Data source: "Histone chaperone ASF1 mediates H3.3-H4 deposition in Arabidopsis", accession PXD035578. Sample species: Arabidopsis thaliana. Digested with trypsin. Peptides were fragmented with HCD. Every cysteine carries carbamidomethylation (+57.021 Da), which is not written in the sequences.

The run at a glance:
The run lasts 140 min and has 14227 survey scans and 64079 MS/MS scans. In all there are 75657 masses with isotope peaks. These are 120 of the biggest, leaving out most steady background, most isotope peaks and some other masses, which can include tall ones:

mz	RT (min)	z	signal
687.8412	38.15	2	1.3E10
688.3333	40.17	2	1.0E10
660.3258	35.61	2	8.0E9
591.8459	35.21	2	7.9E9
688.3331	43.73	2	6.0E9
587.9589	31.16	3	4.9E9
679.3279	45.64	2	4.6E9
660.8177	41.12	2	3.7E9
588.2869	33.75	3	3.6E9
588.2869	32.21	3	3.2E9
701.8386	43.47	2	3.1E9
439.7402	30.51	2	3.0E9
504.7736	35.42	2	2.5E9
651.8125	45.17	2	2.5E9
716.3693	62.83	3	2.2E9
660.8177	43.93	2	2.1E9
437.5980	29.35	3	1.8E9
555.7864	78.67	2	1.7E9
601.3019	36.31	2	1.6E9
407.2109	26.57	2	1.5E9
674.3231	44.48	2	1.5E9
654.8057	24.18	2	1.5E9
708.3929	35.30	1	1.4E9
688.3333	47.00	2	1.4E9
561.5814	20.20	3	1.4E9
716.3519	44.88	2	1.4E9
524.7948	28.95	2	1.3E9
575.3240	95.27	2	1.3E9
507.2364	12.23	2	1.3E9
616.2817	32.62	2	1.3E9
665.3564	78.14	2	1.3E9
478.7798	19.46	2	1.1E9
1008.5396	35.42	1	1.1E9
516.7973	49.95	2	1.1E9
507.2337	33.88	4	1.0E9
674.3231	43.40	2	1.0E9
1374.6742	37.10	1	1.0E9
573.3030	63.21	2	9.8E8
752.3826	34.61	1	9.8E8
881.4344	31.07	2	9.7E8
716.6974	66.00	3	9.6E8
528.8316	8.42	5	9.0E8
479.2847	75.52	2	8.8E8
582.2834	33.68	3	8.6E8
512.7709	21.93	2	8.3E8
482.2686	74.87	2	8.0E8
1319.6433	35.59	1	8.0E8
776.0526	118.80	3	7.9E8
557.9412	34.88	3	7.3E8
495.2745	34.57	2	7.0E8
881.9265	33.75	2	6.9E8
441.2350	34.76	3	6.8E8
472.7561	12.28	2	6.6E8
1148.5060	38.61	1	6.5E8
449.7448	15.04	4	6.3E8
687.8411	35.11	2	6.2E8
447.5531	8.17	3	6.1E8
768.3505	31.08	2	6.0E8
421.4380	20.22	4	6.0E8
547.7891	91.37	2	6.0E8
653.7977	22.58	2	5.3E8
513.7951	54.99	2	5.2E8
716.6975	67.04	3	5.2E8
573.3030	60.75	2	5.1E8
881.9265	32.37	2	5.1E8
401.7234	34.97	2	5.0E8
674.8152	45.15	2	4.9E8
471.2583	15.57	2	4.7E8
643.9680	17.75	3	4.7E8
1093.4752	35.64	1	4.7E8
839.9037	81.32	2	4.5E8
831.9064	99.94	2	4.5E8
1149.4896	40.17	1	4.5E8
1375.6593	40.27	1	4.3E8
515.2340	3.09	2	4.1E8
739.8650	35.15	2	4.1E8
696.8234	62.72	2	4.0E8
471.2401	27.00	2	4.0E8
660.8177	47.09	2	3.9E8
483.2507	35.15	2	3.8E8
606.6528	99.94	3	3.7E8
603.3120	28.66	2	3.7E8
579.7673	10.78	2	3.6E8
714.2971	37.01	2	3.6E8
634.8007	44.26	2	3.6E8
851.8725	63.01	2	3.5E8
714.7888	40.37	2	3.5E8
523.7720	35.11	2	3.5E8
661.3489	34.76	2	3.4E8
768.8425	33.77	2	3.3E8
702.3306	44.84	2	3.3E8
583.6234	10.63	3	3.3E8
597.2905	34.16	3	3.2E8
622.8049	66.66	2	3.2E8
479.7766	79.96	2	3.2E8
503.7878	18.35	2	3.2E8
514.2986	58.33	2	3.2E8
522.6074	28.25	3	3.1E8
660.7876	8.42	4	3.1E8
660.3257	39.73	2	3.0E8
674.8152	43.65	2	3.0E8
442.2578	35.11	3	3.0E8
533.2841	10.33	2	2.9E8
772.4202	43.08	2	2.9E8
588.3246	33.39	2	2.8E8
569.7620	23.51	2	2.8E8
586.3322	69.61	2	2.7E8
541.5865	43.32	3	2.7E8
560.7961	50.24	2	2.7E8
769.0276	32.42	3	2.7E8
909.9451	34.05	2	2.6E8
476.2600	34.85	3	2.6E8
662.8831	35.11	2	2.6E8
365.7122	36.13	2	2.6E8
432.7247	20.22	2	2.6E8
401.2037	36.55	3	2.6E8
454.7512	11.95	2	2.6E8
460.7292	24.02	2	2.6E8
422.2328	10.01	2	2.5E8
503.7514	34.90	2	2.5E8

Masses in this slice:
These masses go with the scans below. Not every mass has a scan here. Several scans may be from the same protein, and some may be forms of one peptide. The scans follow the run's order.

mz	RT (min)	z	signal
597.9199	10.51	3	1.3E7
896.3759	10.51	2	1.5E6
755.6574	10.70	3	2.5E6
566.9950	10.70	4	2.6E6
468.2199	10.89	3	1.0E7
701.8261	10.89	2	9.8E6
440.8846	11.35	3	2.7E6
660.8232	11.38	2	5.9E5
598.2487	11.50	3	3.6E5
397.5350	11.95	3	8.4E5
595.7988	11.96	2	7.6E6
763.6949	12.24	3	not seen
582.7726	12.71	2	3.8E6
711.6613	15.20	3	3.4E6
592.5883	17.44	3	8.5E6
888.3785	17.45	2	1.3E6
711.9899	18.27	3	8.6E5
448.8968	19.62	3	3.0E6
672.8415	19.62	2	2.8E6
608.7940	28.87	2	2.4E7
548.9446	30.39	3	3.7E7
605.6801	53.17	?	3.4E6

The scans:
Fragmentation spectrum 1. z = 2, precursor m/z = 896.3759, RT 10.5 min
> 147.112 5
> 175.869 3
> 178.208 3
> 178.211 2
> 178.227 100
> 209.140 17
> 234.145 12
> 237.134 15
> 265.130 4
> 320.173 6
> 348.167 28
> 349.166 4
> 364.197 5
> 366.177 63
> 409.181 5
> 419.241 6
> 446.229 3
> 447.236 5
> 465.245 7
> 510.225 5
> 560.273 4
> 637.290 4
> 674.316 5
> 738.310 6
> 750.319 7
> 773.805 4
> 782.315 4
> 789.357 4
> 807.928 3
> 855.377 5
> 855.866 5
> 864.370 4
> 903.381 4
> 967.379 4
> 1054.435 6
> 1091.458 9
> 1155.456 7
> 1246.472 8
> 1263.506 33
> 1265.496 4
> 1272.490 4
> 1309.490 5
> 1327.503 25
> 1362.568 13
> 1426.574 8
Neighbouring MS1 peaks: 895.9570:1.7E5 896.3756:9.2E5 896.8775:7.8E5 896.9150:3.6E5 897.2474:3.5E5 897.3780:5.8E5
Rank 1: EVHVGDSTNDNNM[Oxidation]ESK
Confidence in the match: confident
Annotated peaks:
y1	147.112
y2	234.145
y4	510.225
y6	738.310
y8	967.379
y10	1155.456
y12	1327.503
y13	1426.574
y14 2+	782.315
b3	366.177
b4	465.245
b6	637.290
b10	1054.435
y8-CH4SO	903.381
y10-CH4SO	1091.458
y12-CH4SO	1263.506
y12-H2O	1309.490
y13-CH4SO	1362.568
y14-CH4SO 2+	750.319
y14-NH3 2+	773.805
b3-H2O	348.167
b4-H2O	447.236
b12-NH3	1265.496
internal VH-CO	209.140
internal VH	237.134
internal HVGD	409.181

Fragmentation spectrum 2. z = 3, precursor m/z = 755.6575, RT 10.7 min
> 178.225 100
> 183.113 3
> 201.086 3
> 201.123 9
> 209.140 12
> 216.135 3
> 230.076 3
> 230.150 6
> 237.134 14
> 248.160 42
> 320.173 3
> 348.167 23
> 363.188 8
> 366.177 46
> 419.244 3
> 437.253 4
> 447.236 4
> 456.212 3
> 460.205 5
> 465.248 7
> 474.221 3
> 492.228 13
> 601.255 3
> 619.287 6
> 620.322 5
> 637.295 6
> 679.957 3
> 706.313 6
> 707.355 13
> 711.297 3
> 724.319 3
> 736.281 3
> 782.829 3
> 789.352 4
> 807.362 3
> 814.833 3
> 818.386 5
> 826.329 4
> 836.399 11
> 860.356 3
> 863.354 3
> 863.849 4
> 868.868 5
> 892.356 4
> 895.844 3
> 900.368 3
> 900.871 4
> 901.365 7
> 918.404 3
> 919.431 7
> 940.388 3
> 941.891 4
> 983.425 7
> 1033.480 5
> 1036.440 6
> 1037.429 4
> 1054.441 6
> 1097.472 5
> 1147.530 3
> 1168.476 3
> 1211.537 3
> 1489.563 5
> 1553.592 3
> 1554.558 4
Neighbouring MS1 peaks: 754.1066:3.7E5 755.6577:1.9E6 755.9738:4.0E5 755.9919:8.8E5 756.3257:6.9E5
Relative to scan 1, this peptide measures about 473.21 Da heavier. Shared peaks include that scan's b3, b4, b6 and b10. Shifted by that mass: scan 1's y1 to 620.322 (y5 here), y2 to 707.355 (y6 here), y4 to 983.425 (y8 here), y6 to 1211.537 (y10 here).
Rank 1: EVHVGDSTNDNNM[Oxidation]ESKEDTK
Confidence in the match: confident
Annotated peaks:
y2	248.160
y3	363.188
y4	492.228
y5	620.322
y6	707.355
y7	836.399
y8	983.425
y9	1097.472
y10	1211.537
y14 2+	814.833
y16 2+	900.871
b3	366.177
b4	465.248
b6	637.295
b7	724.319
b10	1054.441
b11	1168.476
y2-H2O	230.150
y4-H2O	474.221
y7-H2O	818.386
y8-CH4SO	919.431
y9-CH4SO	1033.480
y15-H2O 2+	863.354
y15-NH3 2+	863.849
y16-CH4SO 2+	868.868
y16-NH3 2+	892.356
y17-NH3 2+	941.891
b3-H2O	348.167
b4-H2O	447.236
b6-H2O	619.287
b7-H2O	706.313
b8-H2O	807.362
b10-H2O	1036.440
b10-NH3	1037.429
a2	201.123
a4	437.253
internal VH-CO	209.140
internal SK	216.135
internal ND	230.076
internal VH	237.134
internal SKED	460.205
y16 2+ 13C	901.365

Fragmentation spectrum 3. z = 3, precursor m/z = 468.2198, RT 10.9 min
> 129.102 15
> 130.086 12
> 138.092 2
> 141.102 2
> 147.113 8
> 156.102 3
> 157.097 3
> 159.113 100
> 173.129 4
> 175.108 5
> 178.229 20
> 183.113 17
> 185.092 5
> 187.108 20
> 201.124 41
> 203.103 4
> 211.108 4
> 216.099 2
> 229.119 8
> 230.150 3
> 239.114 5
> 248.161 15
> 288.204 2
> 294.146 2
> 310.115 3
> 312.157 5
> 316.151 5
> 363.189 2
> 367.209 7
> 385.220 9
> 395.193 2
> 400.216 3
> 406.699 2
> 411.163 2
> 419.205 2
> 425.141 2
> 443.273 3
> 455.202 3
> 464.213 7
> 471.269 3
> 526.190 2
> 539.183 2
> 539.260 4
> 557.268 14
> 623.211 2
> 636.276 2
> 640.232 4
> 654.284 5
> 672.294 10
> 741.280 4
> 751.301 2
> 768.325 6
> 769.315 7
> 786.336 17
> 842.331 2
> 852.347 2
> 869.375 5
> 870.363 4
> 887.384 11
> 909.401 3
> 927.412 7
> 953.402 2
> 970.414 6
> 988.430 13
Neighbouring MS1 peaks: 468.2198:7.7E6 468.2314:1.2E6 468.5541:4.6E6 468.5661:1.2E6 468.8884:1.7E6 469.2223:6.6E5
Rank 1: SVEVTTNDGDHTK
Confidence in the match: confident
Annotated peaks:
y1	147.113
y2	248.161
y3	385.220
y5	557.268
y6	672.294
y7	786.336
y8	887.384
y9	988.430
b2	187.108
b3	316.151
y1-H2O	129.102
y1-NH3	130.086
y2-H2O	230.150
y3-H2O	367.209
y5-H2O	539.260
y6-H2O	654.284
y7-H2O	768.325
y7-NH3	769.315
y8-H2O	869.375
y8-NH3	870.363
a2	159.113
internal VT-CO	173.129
internal TT-CO	175.108
internal VT-H2O	183.113
internal TT-H2O	185.092
internal VT	201.124
internal TT	203.103
internal VE-H2O	211.108
internal TN	216.099
internal VE	229.119
internal HT	239.114
internal GDH	310.115
internal GDHT	411.163
internal DGDH	425.141

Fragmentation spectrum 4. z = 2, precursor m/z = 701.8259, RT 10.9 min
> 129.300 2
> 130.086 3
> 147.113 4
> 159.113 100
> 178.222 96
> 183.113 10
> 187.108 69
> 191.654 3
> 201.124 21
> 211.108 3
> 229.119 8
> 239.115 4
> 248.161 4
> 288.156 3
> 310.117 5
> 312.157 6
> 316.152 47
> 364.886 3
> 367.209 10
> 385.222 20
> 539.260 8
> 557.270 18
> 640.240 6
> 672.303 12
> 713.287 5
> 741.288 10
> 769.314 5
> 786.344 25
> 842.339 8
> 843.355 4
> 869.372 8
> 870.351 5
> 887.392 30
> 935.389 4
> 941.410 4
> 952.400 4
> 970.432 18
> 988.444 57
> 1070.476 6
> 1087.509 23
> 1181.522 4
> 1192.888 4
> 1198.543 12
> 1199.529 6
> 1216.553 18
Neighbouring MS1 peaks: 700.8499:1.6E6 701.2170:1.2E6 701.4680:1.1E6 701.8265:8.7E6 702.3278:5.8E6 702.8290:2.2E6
The same neutral mass as scan 3, at another charge and at about the same time. The peaks in common include scan 3's y1, y2, y3, y5, y6, y7, y8 and y9.
Rank 1: SVEVTTNDGDHTK
Confidence in the match: confident
Annotated peaks:
y1	147.113
y2	248.161
y3	385.222
y5	557.270
y6	672.303
y7	786.344
y8	887.392
y9	988.444
y10	1087.509
y11	1216.553
b2	187.108
b3	316.152
y1-NH3	130.086
y3-H2O	367.209
y5-H2O	539.260
y7-NH3	769.314
y8-H2O	869.372
y8-NH3	870.351
y9-H2O	970.432
y10-NH3	1070.476
y11-H2O	1198.543
y11-NH3	1199.529
a2	159.113
a3	288.156
internal VT-H2O	183.113
internal VT	201.124
internal VE-H2O	211.108
internal VE	229.119
internal HT	239.115
internal GDH	310.117

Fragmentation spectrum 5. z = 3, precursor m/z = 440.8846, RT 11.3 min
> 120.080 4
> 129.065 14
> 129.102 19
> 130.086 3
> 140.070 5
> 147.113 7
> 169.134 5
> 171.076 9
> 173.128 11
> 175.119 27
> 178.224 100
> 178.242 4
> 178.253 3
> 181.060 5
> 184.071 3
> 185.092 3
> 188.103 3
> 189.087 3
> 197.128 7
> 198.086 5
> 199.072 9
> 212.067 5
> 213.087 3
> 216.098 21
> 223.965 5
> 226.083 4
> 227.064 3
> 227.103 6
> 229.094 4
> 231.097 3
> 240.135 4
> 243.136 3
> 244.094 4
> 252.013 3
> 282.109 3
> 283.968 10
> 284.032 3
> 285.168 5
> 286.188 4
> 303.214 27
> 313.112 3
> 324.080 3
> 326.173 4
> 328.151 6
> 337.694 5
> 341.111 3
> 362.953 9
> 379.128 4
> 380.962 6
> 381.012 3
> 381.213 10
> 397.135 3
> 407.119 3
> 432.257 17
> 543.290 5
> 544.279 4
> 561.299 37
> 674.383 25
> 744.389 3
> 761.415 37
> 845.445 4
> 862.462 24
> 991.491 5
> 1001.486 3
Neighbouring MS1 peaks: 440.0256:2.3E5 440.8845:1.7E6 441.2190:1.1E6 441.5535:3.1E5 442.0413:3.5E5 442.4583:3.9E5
Rank 1: TNNETSLEEKR
Confidence in the match: confident
Annotated peaks:
y1	175.119
y2	303.214
y3	432.257
y4	561.299
y5	674.383
y5 2+	337.694
y6	761.415
y6 2+	381.213
y7	862.462
b2	216.098
y2-NH3	286.188
y4-H2O	543.290
y6-NH3	744.389
b2-H2O	198.086
b2-NH3	199.072
b3-NH3	313.112
a2	188.103
internal TS-H2O	171.076
internal TS	189.087
internal ET-H2O	213.087
internal NE-H2O	226.083
internal NN	229.094
internal ET	231.097
internal LE	243.136
internal NE	244.094

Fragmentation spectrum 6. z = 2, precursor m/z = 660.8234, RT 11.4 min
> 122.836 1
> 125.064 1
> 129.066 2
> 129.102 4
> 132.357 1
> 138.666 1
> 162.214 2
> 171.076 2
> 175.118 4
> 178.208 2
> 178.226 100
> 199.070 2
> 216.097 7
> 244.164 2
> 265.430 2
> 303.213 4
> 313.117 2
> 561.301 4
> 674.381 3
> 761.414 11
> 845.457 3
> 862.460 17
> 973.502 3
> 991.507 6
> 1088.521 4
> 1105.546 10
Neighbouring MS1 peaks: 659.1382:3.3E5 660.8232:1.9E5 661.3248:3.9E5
Same neutral mass as scan 5, in a different charge state and at about the same time. Shared peaks include that scan's b2, y1, y2, y4, y5, y6 and y7.
Rank 1: TNNETSLEEKR
Confidence in the match: confident
Annotated peaks:
y1	175.118
y2	303.213
y4	561.301
y5	674.381
y6	761.414
y7	862.460
y8	991.507
y9	1105.546
b2	216.097
y8-H2O	973.502
y9-NH3	1088.521
b2-NH3	199.070
b3-NH3	313.117

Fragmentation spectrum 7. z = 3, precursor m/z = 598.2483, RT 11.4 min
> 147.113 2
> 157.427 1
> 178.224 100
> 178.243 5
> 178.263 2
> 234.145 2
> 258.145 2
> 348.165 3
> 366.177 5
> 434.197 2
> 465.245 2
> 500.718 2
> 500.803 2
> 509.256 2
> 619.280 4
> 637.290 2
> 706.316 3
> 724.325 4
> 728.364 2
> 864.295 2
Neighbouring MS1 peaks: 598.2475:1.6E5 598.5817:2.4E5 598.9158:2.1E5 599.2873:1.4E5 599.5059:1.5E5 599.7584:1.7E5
Rank 1: EVHVGDSTNDNN[Deamidated]M[Oxidation]ESK
Confidence in the match: doubtful
Not ruled out: EVHVGDSTNDN[Deamidated]NM[Oxidation]ESK, doubtful; EVHVGDSTN[Deamidated]DNNM[Oxidation]ESK, doubtful
Annotated peaks (first sequence):
y1	147.113
y2	234.145
b3	366.177
b4	465.245
b6	637.290
b7	724.325
b3-H2O	348.165
b6-H2O	619.280
b7-H2O	706.316

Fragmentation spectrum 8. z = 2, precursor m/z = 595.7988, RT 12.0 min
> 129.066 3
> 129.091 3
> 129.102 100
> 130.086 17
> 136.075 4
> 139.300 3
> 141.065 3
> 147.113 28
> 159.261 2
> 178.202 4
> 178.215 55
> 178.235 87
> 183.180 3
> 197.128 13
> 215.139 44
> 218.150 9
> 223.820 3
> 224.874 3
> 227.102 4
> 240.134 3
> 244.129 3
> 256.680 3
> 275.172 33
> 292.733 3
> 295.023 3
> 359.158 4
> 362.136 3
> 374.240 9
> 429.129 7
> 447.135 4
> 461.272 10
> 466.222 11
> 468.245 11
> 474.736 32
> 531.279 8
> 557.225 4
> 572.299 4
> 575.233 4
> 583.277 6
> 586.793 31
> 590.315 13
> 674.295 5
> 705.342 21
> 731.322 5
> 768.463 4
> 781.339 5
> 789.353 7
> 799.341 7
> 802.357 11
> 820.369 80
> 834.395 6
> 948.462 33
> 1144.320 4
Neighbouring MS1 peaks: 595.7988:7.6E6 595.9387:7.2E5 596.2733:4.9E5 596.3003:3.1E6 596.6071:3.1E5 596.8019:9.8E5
Rank 1: ELKDDESVGAK
Confidence in the match: confident
Annotated peaks:
y1	147.113
y2	218.150
y3	275.172
y4	374.240
y5	461.272
y6	590.315
y7	705.342
y8	820.369
y9	948.462
y9 2+	474.736
y10 2+	531.279
y1-H2O	129.102
y1-NH3	130.086
y6-H2O	572.299
y8-H2O	802.357
y9-NH3 2+	466.222
b4-H2O	468.245
b5-H2O	583.277
b7-H2O	799.341
a2	215.139
prec-H2O 2+	586.793
internal GA	129.066
internal KD	244.129
internal KDD	359.158
internal DDES	447.135

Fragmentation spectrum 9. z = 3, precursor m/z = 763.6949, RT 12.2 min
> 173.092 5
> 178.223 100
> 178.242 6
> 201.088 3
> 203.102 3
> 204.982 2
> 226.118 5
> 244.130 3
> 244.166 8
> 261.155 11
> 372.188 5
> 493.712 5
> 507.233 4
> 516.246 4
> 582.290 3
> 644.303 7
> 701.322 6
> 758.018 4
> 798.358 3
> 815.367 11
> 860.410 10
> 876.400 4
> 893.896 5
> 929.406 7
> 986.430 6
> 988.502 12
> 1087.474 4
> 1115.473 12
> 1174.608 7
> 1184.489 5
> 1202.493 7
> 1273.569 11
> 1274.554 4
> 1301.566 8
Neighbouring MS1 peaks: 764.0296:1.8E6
Rank 1: REETQGNNGESVKNENLENK
Confidence in the match: confident
Annotated peaks:
y2	261.155
y7	860.410
y8	988.502
y10	1174.608
b4	516.246
b5	644.303
b6	701.322
b7	815.367
b8	929.406
b9	986.430
b9 2+	493.712
b10	1115.473
b11	1202.493
b12	1301.566
b16 2+	893.896
y2-NH3	244.130
y3-H2O	372.188
b11-H2O	1184.489
a10	1087.474
a12	1273.569
prec-NH3 3+	758.018

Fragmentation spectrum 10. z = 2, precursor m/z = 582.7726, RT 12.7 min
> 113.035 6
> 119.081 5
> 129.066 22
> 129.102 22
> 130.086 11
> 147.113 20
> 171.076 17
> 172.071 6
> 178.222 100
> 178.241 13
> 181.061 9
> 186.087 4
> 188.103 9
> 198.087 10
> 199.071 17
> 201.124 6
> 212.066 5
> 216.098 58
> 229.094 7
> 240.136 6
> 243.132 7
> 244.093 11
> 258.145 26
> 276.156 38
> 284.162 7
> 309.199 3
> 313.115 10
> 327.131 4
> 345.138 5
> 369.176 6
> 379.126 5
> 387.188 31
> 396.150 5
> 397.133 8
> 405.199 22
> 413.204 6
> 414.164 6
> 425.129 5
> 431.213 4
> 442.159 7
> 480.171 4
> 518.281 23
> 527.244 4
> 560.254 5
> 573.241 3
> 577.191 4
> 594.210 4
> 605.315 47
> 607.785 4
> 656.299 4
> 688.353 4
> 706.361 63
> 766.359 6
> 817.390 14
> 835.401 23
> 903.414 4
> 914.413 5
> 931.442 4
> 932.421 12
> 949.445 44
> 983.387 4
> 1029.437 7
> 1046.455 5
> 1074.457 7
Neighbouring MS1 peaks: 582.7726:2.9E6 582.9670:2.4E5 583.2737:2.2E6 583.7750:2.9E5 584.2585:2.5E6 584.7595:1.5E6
Compared with scan 5, this peptide measures about 156.10 Da lighter. Recurring here: scan 5's b2. Shifted by that mass: that scan's y2 to 147.113 (y1 here), y3 to 276.156 (y2 here), y4 to 405.199 (y3 here), y5 to 518.281 (y4 here), y6 to 605.315 (y5 here).
Rank 1: TNNETSLEEK
Confidence in the match: confident
Annotated peaks:
y1	147.113
y2	276.156
y3	405.199
y4	518.281
y5	605.315
y6	706.361
y7	835.401
y8	949.445
b2	216.098
y1-H2O	129.102
y1-NH3	130.086
y2-H2O	258.145
y3-H2O	387.188
y6-H2O	688.353
y7-H2O	817.390
y8-H2O	931.442
y8-NH3	932.421
y9-NH3	1046.455
b2-H2O	198.087
b2-NH3	199.071
b3-NH3	313.115
b4-NH3	442.159
a2	188.103
internal SL	201.124
internal NN	229.094
internal LE	243.132
internal NE	244.093
internal NET-H2O	327.131
internal NET	345.138
internal ETSL	431.213

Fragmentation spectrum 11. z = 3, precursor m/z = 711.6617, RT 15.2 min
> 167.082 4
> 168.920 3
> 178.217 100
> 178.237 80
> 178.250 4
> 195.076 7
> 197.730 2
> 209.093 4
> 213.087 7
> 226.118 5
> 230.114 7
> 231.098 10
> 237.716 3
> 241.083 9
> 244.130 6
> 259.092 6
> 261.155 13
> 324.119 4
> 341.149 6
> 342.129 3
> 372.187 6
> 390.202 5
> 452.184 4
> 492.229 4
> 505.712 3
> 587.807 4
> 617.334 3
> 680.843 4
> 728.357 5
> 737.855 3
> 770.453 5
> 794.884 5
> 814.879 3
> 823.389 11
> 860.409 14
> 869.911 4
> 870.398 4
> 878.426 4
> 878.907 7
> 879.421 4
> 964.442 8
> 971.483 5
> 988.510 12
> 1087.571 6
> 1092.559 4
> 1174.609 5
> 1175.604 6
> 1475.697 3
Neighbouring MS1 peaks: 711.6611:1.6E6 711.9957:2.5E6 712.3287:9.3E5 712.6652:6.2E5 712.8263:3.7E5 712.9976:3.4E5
Relative to scan 9, the neutral mass is about 156.10 Da lighter. The peaks in common include scan 9's y2, y7, y8 and y10.
Rank 1: EETQGNNGESVKNENLENK
Confidence in the match: confident
Annotated peaks:
y2	261.155
y3	390.202
y5	617.334
y7	860.409
y8	988.510
y9	1087.571
y10	1174.609
y10 2+	587.807
y12 2+	680.843
y13 2+	737.855
y14 2+	794.884
y15 2+	823.389
b2	259.092
y2-NH3	244.130
y3-H2O	372.187
y6-H2O	728.357
y8-NH3	971.483
y15-NH3 2+	814.879
y16-H2O 2+	878.426
y16-NH3 2+	878.907
b2-H2O	241.083
b3-H2O	342.129
a2	231.098
y10 13C	1175.604

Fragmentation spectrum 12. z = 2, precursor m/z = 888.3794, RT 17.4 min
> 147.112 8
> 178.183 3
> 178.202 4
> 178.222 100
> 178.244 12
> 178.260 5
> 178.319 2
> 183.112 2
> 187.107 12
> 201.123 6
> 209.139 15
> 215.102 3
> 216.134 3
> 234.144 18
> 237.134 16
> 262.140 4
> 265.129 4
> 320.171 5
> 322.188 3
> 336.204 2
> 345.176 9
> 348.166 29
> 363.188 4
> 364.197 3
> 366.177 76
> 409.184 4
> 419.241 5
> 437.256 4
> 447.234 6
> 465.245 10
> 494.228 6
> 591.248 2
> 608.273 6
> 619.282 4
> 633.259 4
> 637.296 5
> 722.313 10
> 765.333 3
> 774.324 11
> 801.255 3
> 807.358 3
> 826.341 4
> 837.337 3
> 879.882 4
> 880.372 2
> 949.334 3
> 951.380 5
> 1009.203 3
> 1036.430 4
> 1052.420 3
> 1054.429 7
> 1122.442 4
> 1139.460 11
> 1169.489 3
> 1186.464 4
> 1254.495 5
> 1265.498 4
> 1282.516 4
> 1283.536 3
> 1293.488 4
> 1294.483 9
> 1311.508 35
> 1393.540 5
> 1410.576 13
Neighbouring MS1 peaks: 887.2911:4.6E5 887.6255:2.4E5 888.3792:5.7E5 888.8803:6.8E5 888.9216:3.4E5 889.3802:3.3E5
Relative to scan 1, this peptide measures about 15.99 Da lighter. The peaks in common include that scan's b3, b4, b6, b10, y1 and y2. Moved by the same mass: that scan's y4 to 494.228, y6 to 722.313, y8 to 951.380, y10 to 1139.460, y12 to 1311.508.
Rank 1: EVHVGDSTNDNNMESK
Confidence in the match: confident
Annotated peaks:
y1	147.112
y2	234.144
y3	363.188
y4	494.228
y5	608.273
y6	722.313
y7	837.337
y8	951.380
y9	1052.420
y10	1139.460
y11	1254.495
y12	1311.508
y13	1410.576
y14 2+	774.324
b3	366.177
b4	465.245
b6	637.296
b10	1054.429
b12	1282.516
y2-H2O	216.134
y3-H2O	345.176
y5-NH3	591.248
y10-NH3	1122.442
y12-H2O	1293.488
y12-NH3	1294.483
y13-NH3	1393.540
b3-H2O	348.166
b4-H2O	447.234
b6-H2O	619.282
b8-H2O	807.358
b10-H2O	1036.430
b12-NH3	1265.498
b12-NH3 2+	633.259
a2	201.123
internal VH-CO	209.139
internal VH	237.134
internal VHV	336.204
internal HVGD	409.184

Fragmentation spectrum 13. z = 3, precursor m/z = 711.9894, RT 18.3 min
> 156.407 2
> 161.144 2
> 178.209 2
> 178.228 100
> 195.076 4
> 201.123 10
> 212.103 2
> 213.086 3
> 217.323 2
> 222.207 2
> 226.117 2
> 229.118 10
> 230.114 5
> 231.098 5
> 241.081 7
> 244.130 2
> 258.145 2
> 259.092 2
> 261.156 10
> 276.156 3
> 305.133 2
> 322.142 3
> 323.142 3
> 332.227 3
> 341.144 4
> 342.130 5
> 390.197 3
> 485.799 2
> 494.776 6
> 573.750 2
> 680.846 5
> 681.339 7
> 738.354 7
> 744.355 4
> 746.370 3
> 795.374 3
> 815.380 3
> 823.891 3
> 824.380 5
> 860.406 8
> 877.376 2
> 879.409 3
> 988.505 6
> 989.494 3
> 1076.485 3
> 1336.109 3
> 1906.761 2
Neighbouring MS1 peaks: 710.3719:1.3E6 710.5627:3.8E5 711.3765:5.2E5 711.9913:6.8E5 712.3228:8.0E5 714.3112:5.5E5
Compared with scan 11, this peptide measures about 0.98 Da heavier. Shared peaks include that scan's b2, y2, y3, y7, y8 and y12 2+. Shifted by that mass, divided by the ion's charge: that scan's y13 2+ to 738.354, y14 2+ to 795.374, y15 2+ to 823.891.
Rank 1: EETQGNN[Deamidated]GESVKNENLENK
Confidence in the match: fairly confident
Annotated peaks:
y2	261.156
y3	390.197
y6	746.370
y7	860.406
y8	988.505
y12 2+	680.846
y13 2+	738.354
y14 2+	795.374
y15 2+	823.891
b2	259.092
y2-NH3	244.130
y15-NH3 2+	815.380
y16-NH3 2+	879.409
b2-H2O	241.081
b3-H2O	342.130
a2	231.098

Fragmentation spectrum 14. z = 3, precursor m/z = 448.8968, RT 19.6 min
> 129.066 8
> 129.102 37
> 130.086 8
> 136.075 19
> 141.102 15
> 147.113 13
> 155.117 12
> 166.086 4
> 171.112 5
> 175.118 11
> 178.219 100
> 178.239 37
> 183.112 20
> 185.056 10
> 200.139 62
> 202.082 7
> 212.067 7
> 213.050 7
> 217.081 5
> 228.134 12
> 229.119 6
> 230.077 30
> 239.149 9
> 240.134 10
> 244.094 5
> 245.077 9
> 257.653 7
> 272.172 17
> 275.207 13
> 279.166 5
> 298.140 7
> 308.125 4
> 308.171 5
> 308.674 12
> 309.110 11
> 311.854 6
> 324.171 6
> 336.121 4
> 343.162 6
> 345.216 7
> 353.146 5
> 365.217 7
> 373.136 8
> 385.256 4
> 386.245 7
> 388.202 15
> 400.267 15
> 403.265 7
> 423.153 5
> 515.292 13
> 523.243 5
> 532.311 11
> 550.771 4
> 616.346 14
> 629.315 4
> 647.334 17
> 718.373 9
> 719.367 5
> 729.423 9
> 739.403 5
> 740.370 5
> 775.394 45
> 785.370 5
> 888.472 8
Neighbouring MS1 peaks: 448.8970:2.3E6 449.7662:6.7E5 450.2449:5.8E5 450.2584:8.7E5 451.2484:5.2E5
Rank 1: NLDNIGADEQKK
Confidence in the match: confident
Annotated peaks:
y1	147.113
y2	275.207
y3	403.265
y4	532.311
y5	647.334
y5 2+	324.171
y6	718.373
y7	775.394
y7 2+	388.202
y8	888.472
b2	228.134
b3	343.162
y1-H2O	129.102
y1-NH3	130.086
y3-H2O	385.256
y3-NH3	386.245
y4-H2O 2+	257.653
y10-NH3 2+	550.771
a2	200.139
internal GAD	244.094
internal DEQ	373.136

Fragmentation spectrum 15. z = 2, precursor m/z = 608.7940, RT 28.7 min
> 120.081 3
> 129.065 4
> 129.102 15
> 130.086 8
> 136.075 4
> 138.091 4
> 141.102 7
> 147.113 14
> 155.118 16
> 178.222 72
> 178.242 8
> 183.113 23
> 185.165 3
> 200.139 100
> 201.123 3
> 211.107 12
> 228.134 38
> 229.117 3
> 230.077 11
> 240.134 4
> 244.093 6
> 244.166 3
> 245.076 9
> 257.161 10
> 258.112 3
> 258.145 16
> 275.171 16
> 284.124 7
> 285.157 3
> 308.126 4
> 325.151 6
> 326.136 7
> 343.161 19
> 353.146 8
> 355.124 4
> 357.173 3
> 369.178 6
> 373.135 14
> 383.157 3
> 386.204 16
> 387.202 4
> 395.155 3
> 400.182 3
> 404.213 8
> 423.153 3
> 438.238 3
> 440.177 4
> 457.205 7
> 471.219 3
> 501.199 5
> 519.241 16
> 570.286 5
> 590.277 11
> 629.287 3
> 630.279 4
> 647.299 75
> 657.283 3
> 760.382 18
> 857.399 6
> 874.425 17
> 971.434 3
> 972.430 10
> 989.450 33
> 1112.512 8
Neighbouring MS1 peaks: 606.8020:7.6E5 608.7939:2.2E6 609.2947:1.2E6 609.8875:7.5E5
Relative to scan 14, the neutral mass is about 128.10 Da lighter. Shared peaks include scan 14's b2, b3 and y1. Shifted by that mass: scan 14's y3 to 275.171 (y2 here), y4 to 404.213 (y3 here), y5 to 519.241 (y4 here), y6 to 590.277 (y5 here), y7 to 647.299 (y6 here).
Rank 1: NLDNIGADEQK
Confidence in the match: confident
Annotated peaks:
y1	147.113
y2	275.171
y3	404.213
y4	519.241
y5	590.277
y6	647.299
y7	760.382
y8	874.425
y9	989.450
b2	228.134
b3	343.161
b4	457.205
b5	570.286
y1-H2O	129.102
y1-NH3	130.086
y2-H2O	257.161
y2-NH3	258.145
y3-H2O	386.204
y6-H2O	629.287
y6-NH3	630.279
y8-NH3	857.399
y9-H2O	971.434
y9-NH3	972.430
b2-NH3	211.107
b3-H2O	325.151
b3-NH3	326.136
b4-NH3	440.177
a2	200.139
internal GA	129.065
internal LD-CO	201.123
internal LD	229.117
internal DN	230.077
internal GAD	244.093
internal DE	245.076
internal NIG	285.157
internal DEQ-H2O	355.124
internal IGAD	357.173
internal DEQ	373.135
internal DNIG	400.182

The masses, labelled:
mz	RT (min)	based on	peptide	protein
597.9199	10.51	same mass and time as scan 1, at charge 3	EVHVGDSTNDNNM[Oxidation]ESK	Transmembrane protein, putative (DUF1216) (Q9LH98)
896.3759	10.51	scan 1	EVHVGDSTNDNNM[Oxidation]ESK	Transmembrane protein, putative (DUF1216) (Q9LH98)
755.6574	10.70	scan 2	EVHVGDSTNDNNM[Oxidation]ESKEDTK	Transmembrane protein, putative (DUF1216) (Q9LH98)
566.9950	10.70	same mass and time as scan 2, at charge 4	EVHVGDSTNDNNM[Oxidation]ESKEDTK	Transmembrane protein, putative (DUF1216) (Q9LH98)
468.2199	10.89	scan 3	SVEVTTNDGDHTK	Transmembrane protein, putative (DUF1216) (Q9LH98)
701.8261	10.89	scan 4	SVEVTTNDGDHTK	Transmembrane protein, putative (DUF1216) (Q9LH98)
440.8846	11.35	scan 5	TNNETSLEEKR	Transmembrane protein, putative (DUF1216) (Q9LH98)
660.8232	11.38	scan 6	TNNETSLEEKR	Transmembrane protein, putative (DUF1216) (Q9LH98)
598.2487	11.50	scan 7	EVHVGDSTNDNN[Deamidated]M[Oxidation]ESK (uncertain)	Transmembrane protein, putative (DUF1216) (Q9LH98)
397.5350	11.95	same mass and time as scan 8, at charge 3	ELKDDESVGAK	Transmembrane protein, putative (DUF1216) (Q9LH98)
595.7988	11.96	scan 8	ELKDDESVGAK	Transmembrane protein, putative (DUF1216) (Q9LH98)
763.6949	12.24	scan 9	REETQGNNGESVKNENLENK	Transmembrane protein, putative (DUF1216) (Q9LH98)
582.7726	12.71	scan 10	TNNETSLEEK	Transmembrane protein, putative (DUF1216) (Q9LH98)
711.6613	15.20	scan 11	EETQGNNGESVKNENLENK	Transmembrane protein, putative (DUF1216) (Q9LH98)
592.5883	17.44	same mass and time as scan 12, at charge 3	EVHVGDSTNDNNMESK	Transmembrane protein, putative (DUF1216) (Q9LH98)
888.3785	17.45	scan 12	EVHVGDSTNDNNMESK	Transmembrane protein, putative (DUF1216) (Q9LH98)
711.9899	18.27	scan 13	EETQGNN[Deamidated]GESVKNENLENK	Transmembrane protein, putative (DUF1216) (Q9LH98)
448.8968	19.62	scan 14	NLDNIGADEQKK	Transmembrane protein, putative (DUF1216) (Q9LH98)
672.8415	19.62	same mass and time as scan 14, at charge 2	NLDNIGADEQKK	Transmembrane protein, putative (DUF1216) (Q9LH98)
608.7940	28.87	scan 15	NLDNIGADEQK	Transmembrane protein, putative (DUF1216) (Q9LH98)
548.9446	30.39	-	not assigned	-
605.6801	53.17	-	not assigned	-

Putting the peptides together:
- Scans 1, 2, 3, 4, 5, 6, 7, 8, 9, 10, 11, 12, 13, 14 and 15: 10 peptides of Transmembrane protein, putative (DUF1216) (At3g28770, Q9LH98). These scans cover residues 556-567, 571-583, 586-605, 610-631 and 661-680 of its 2081 residues.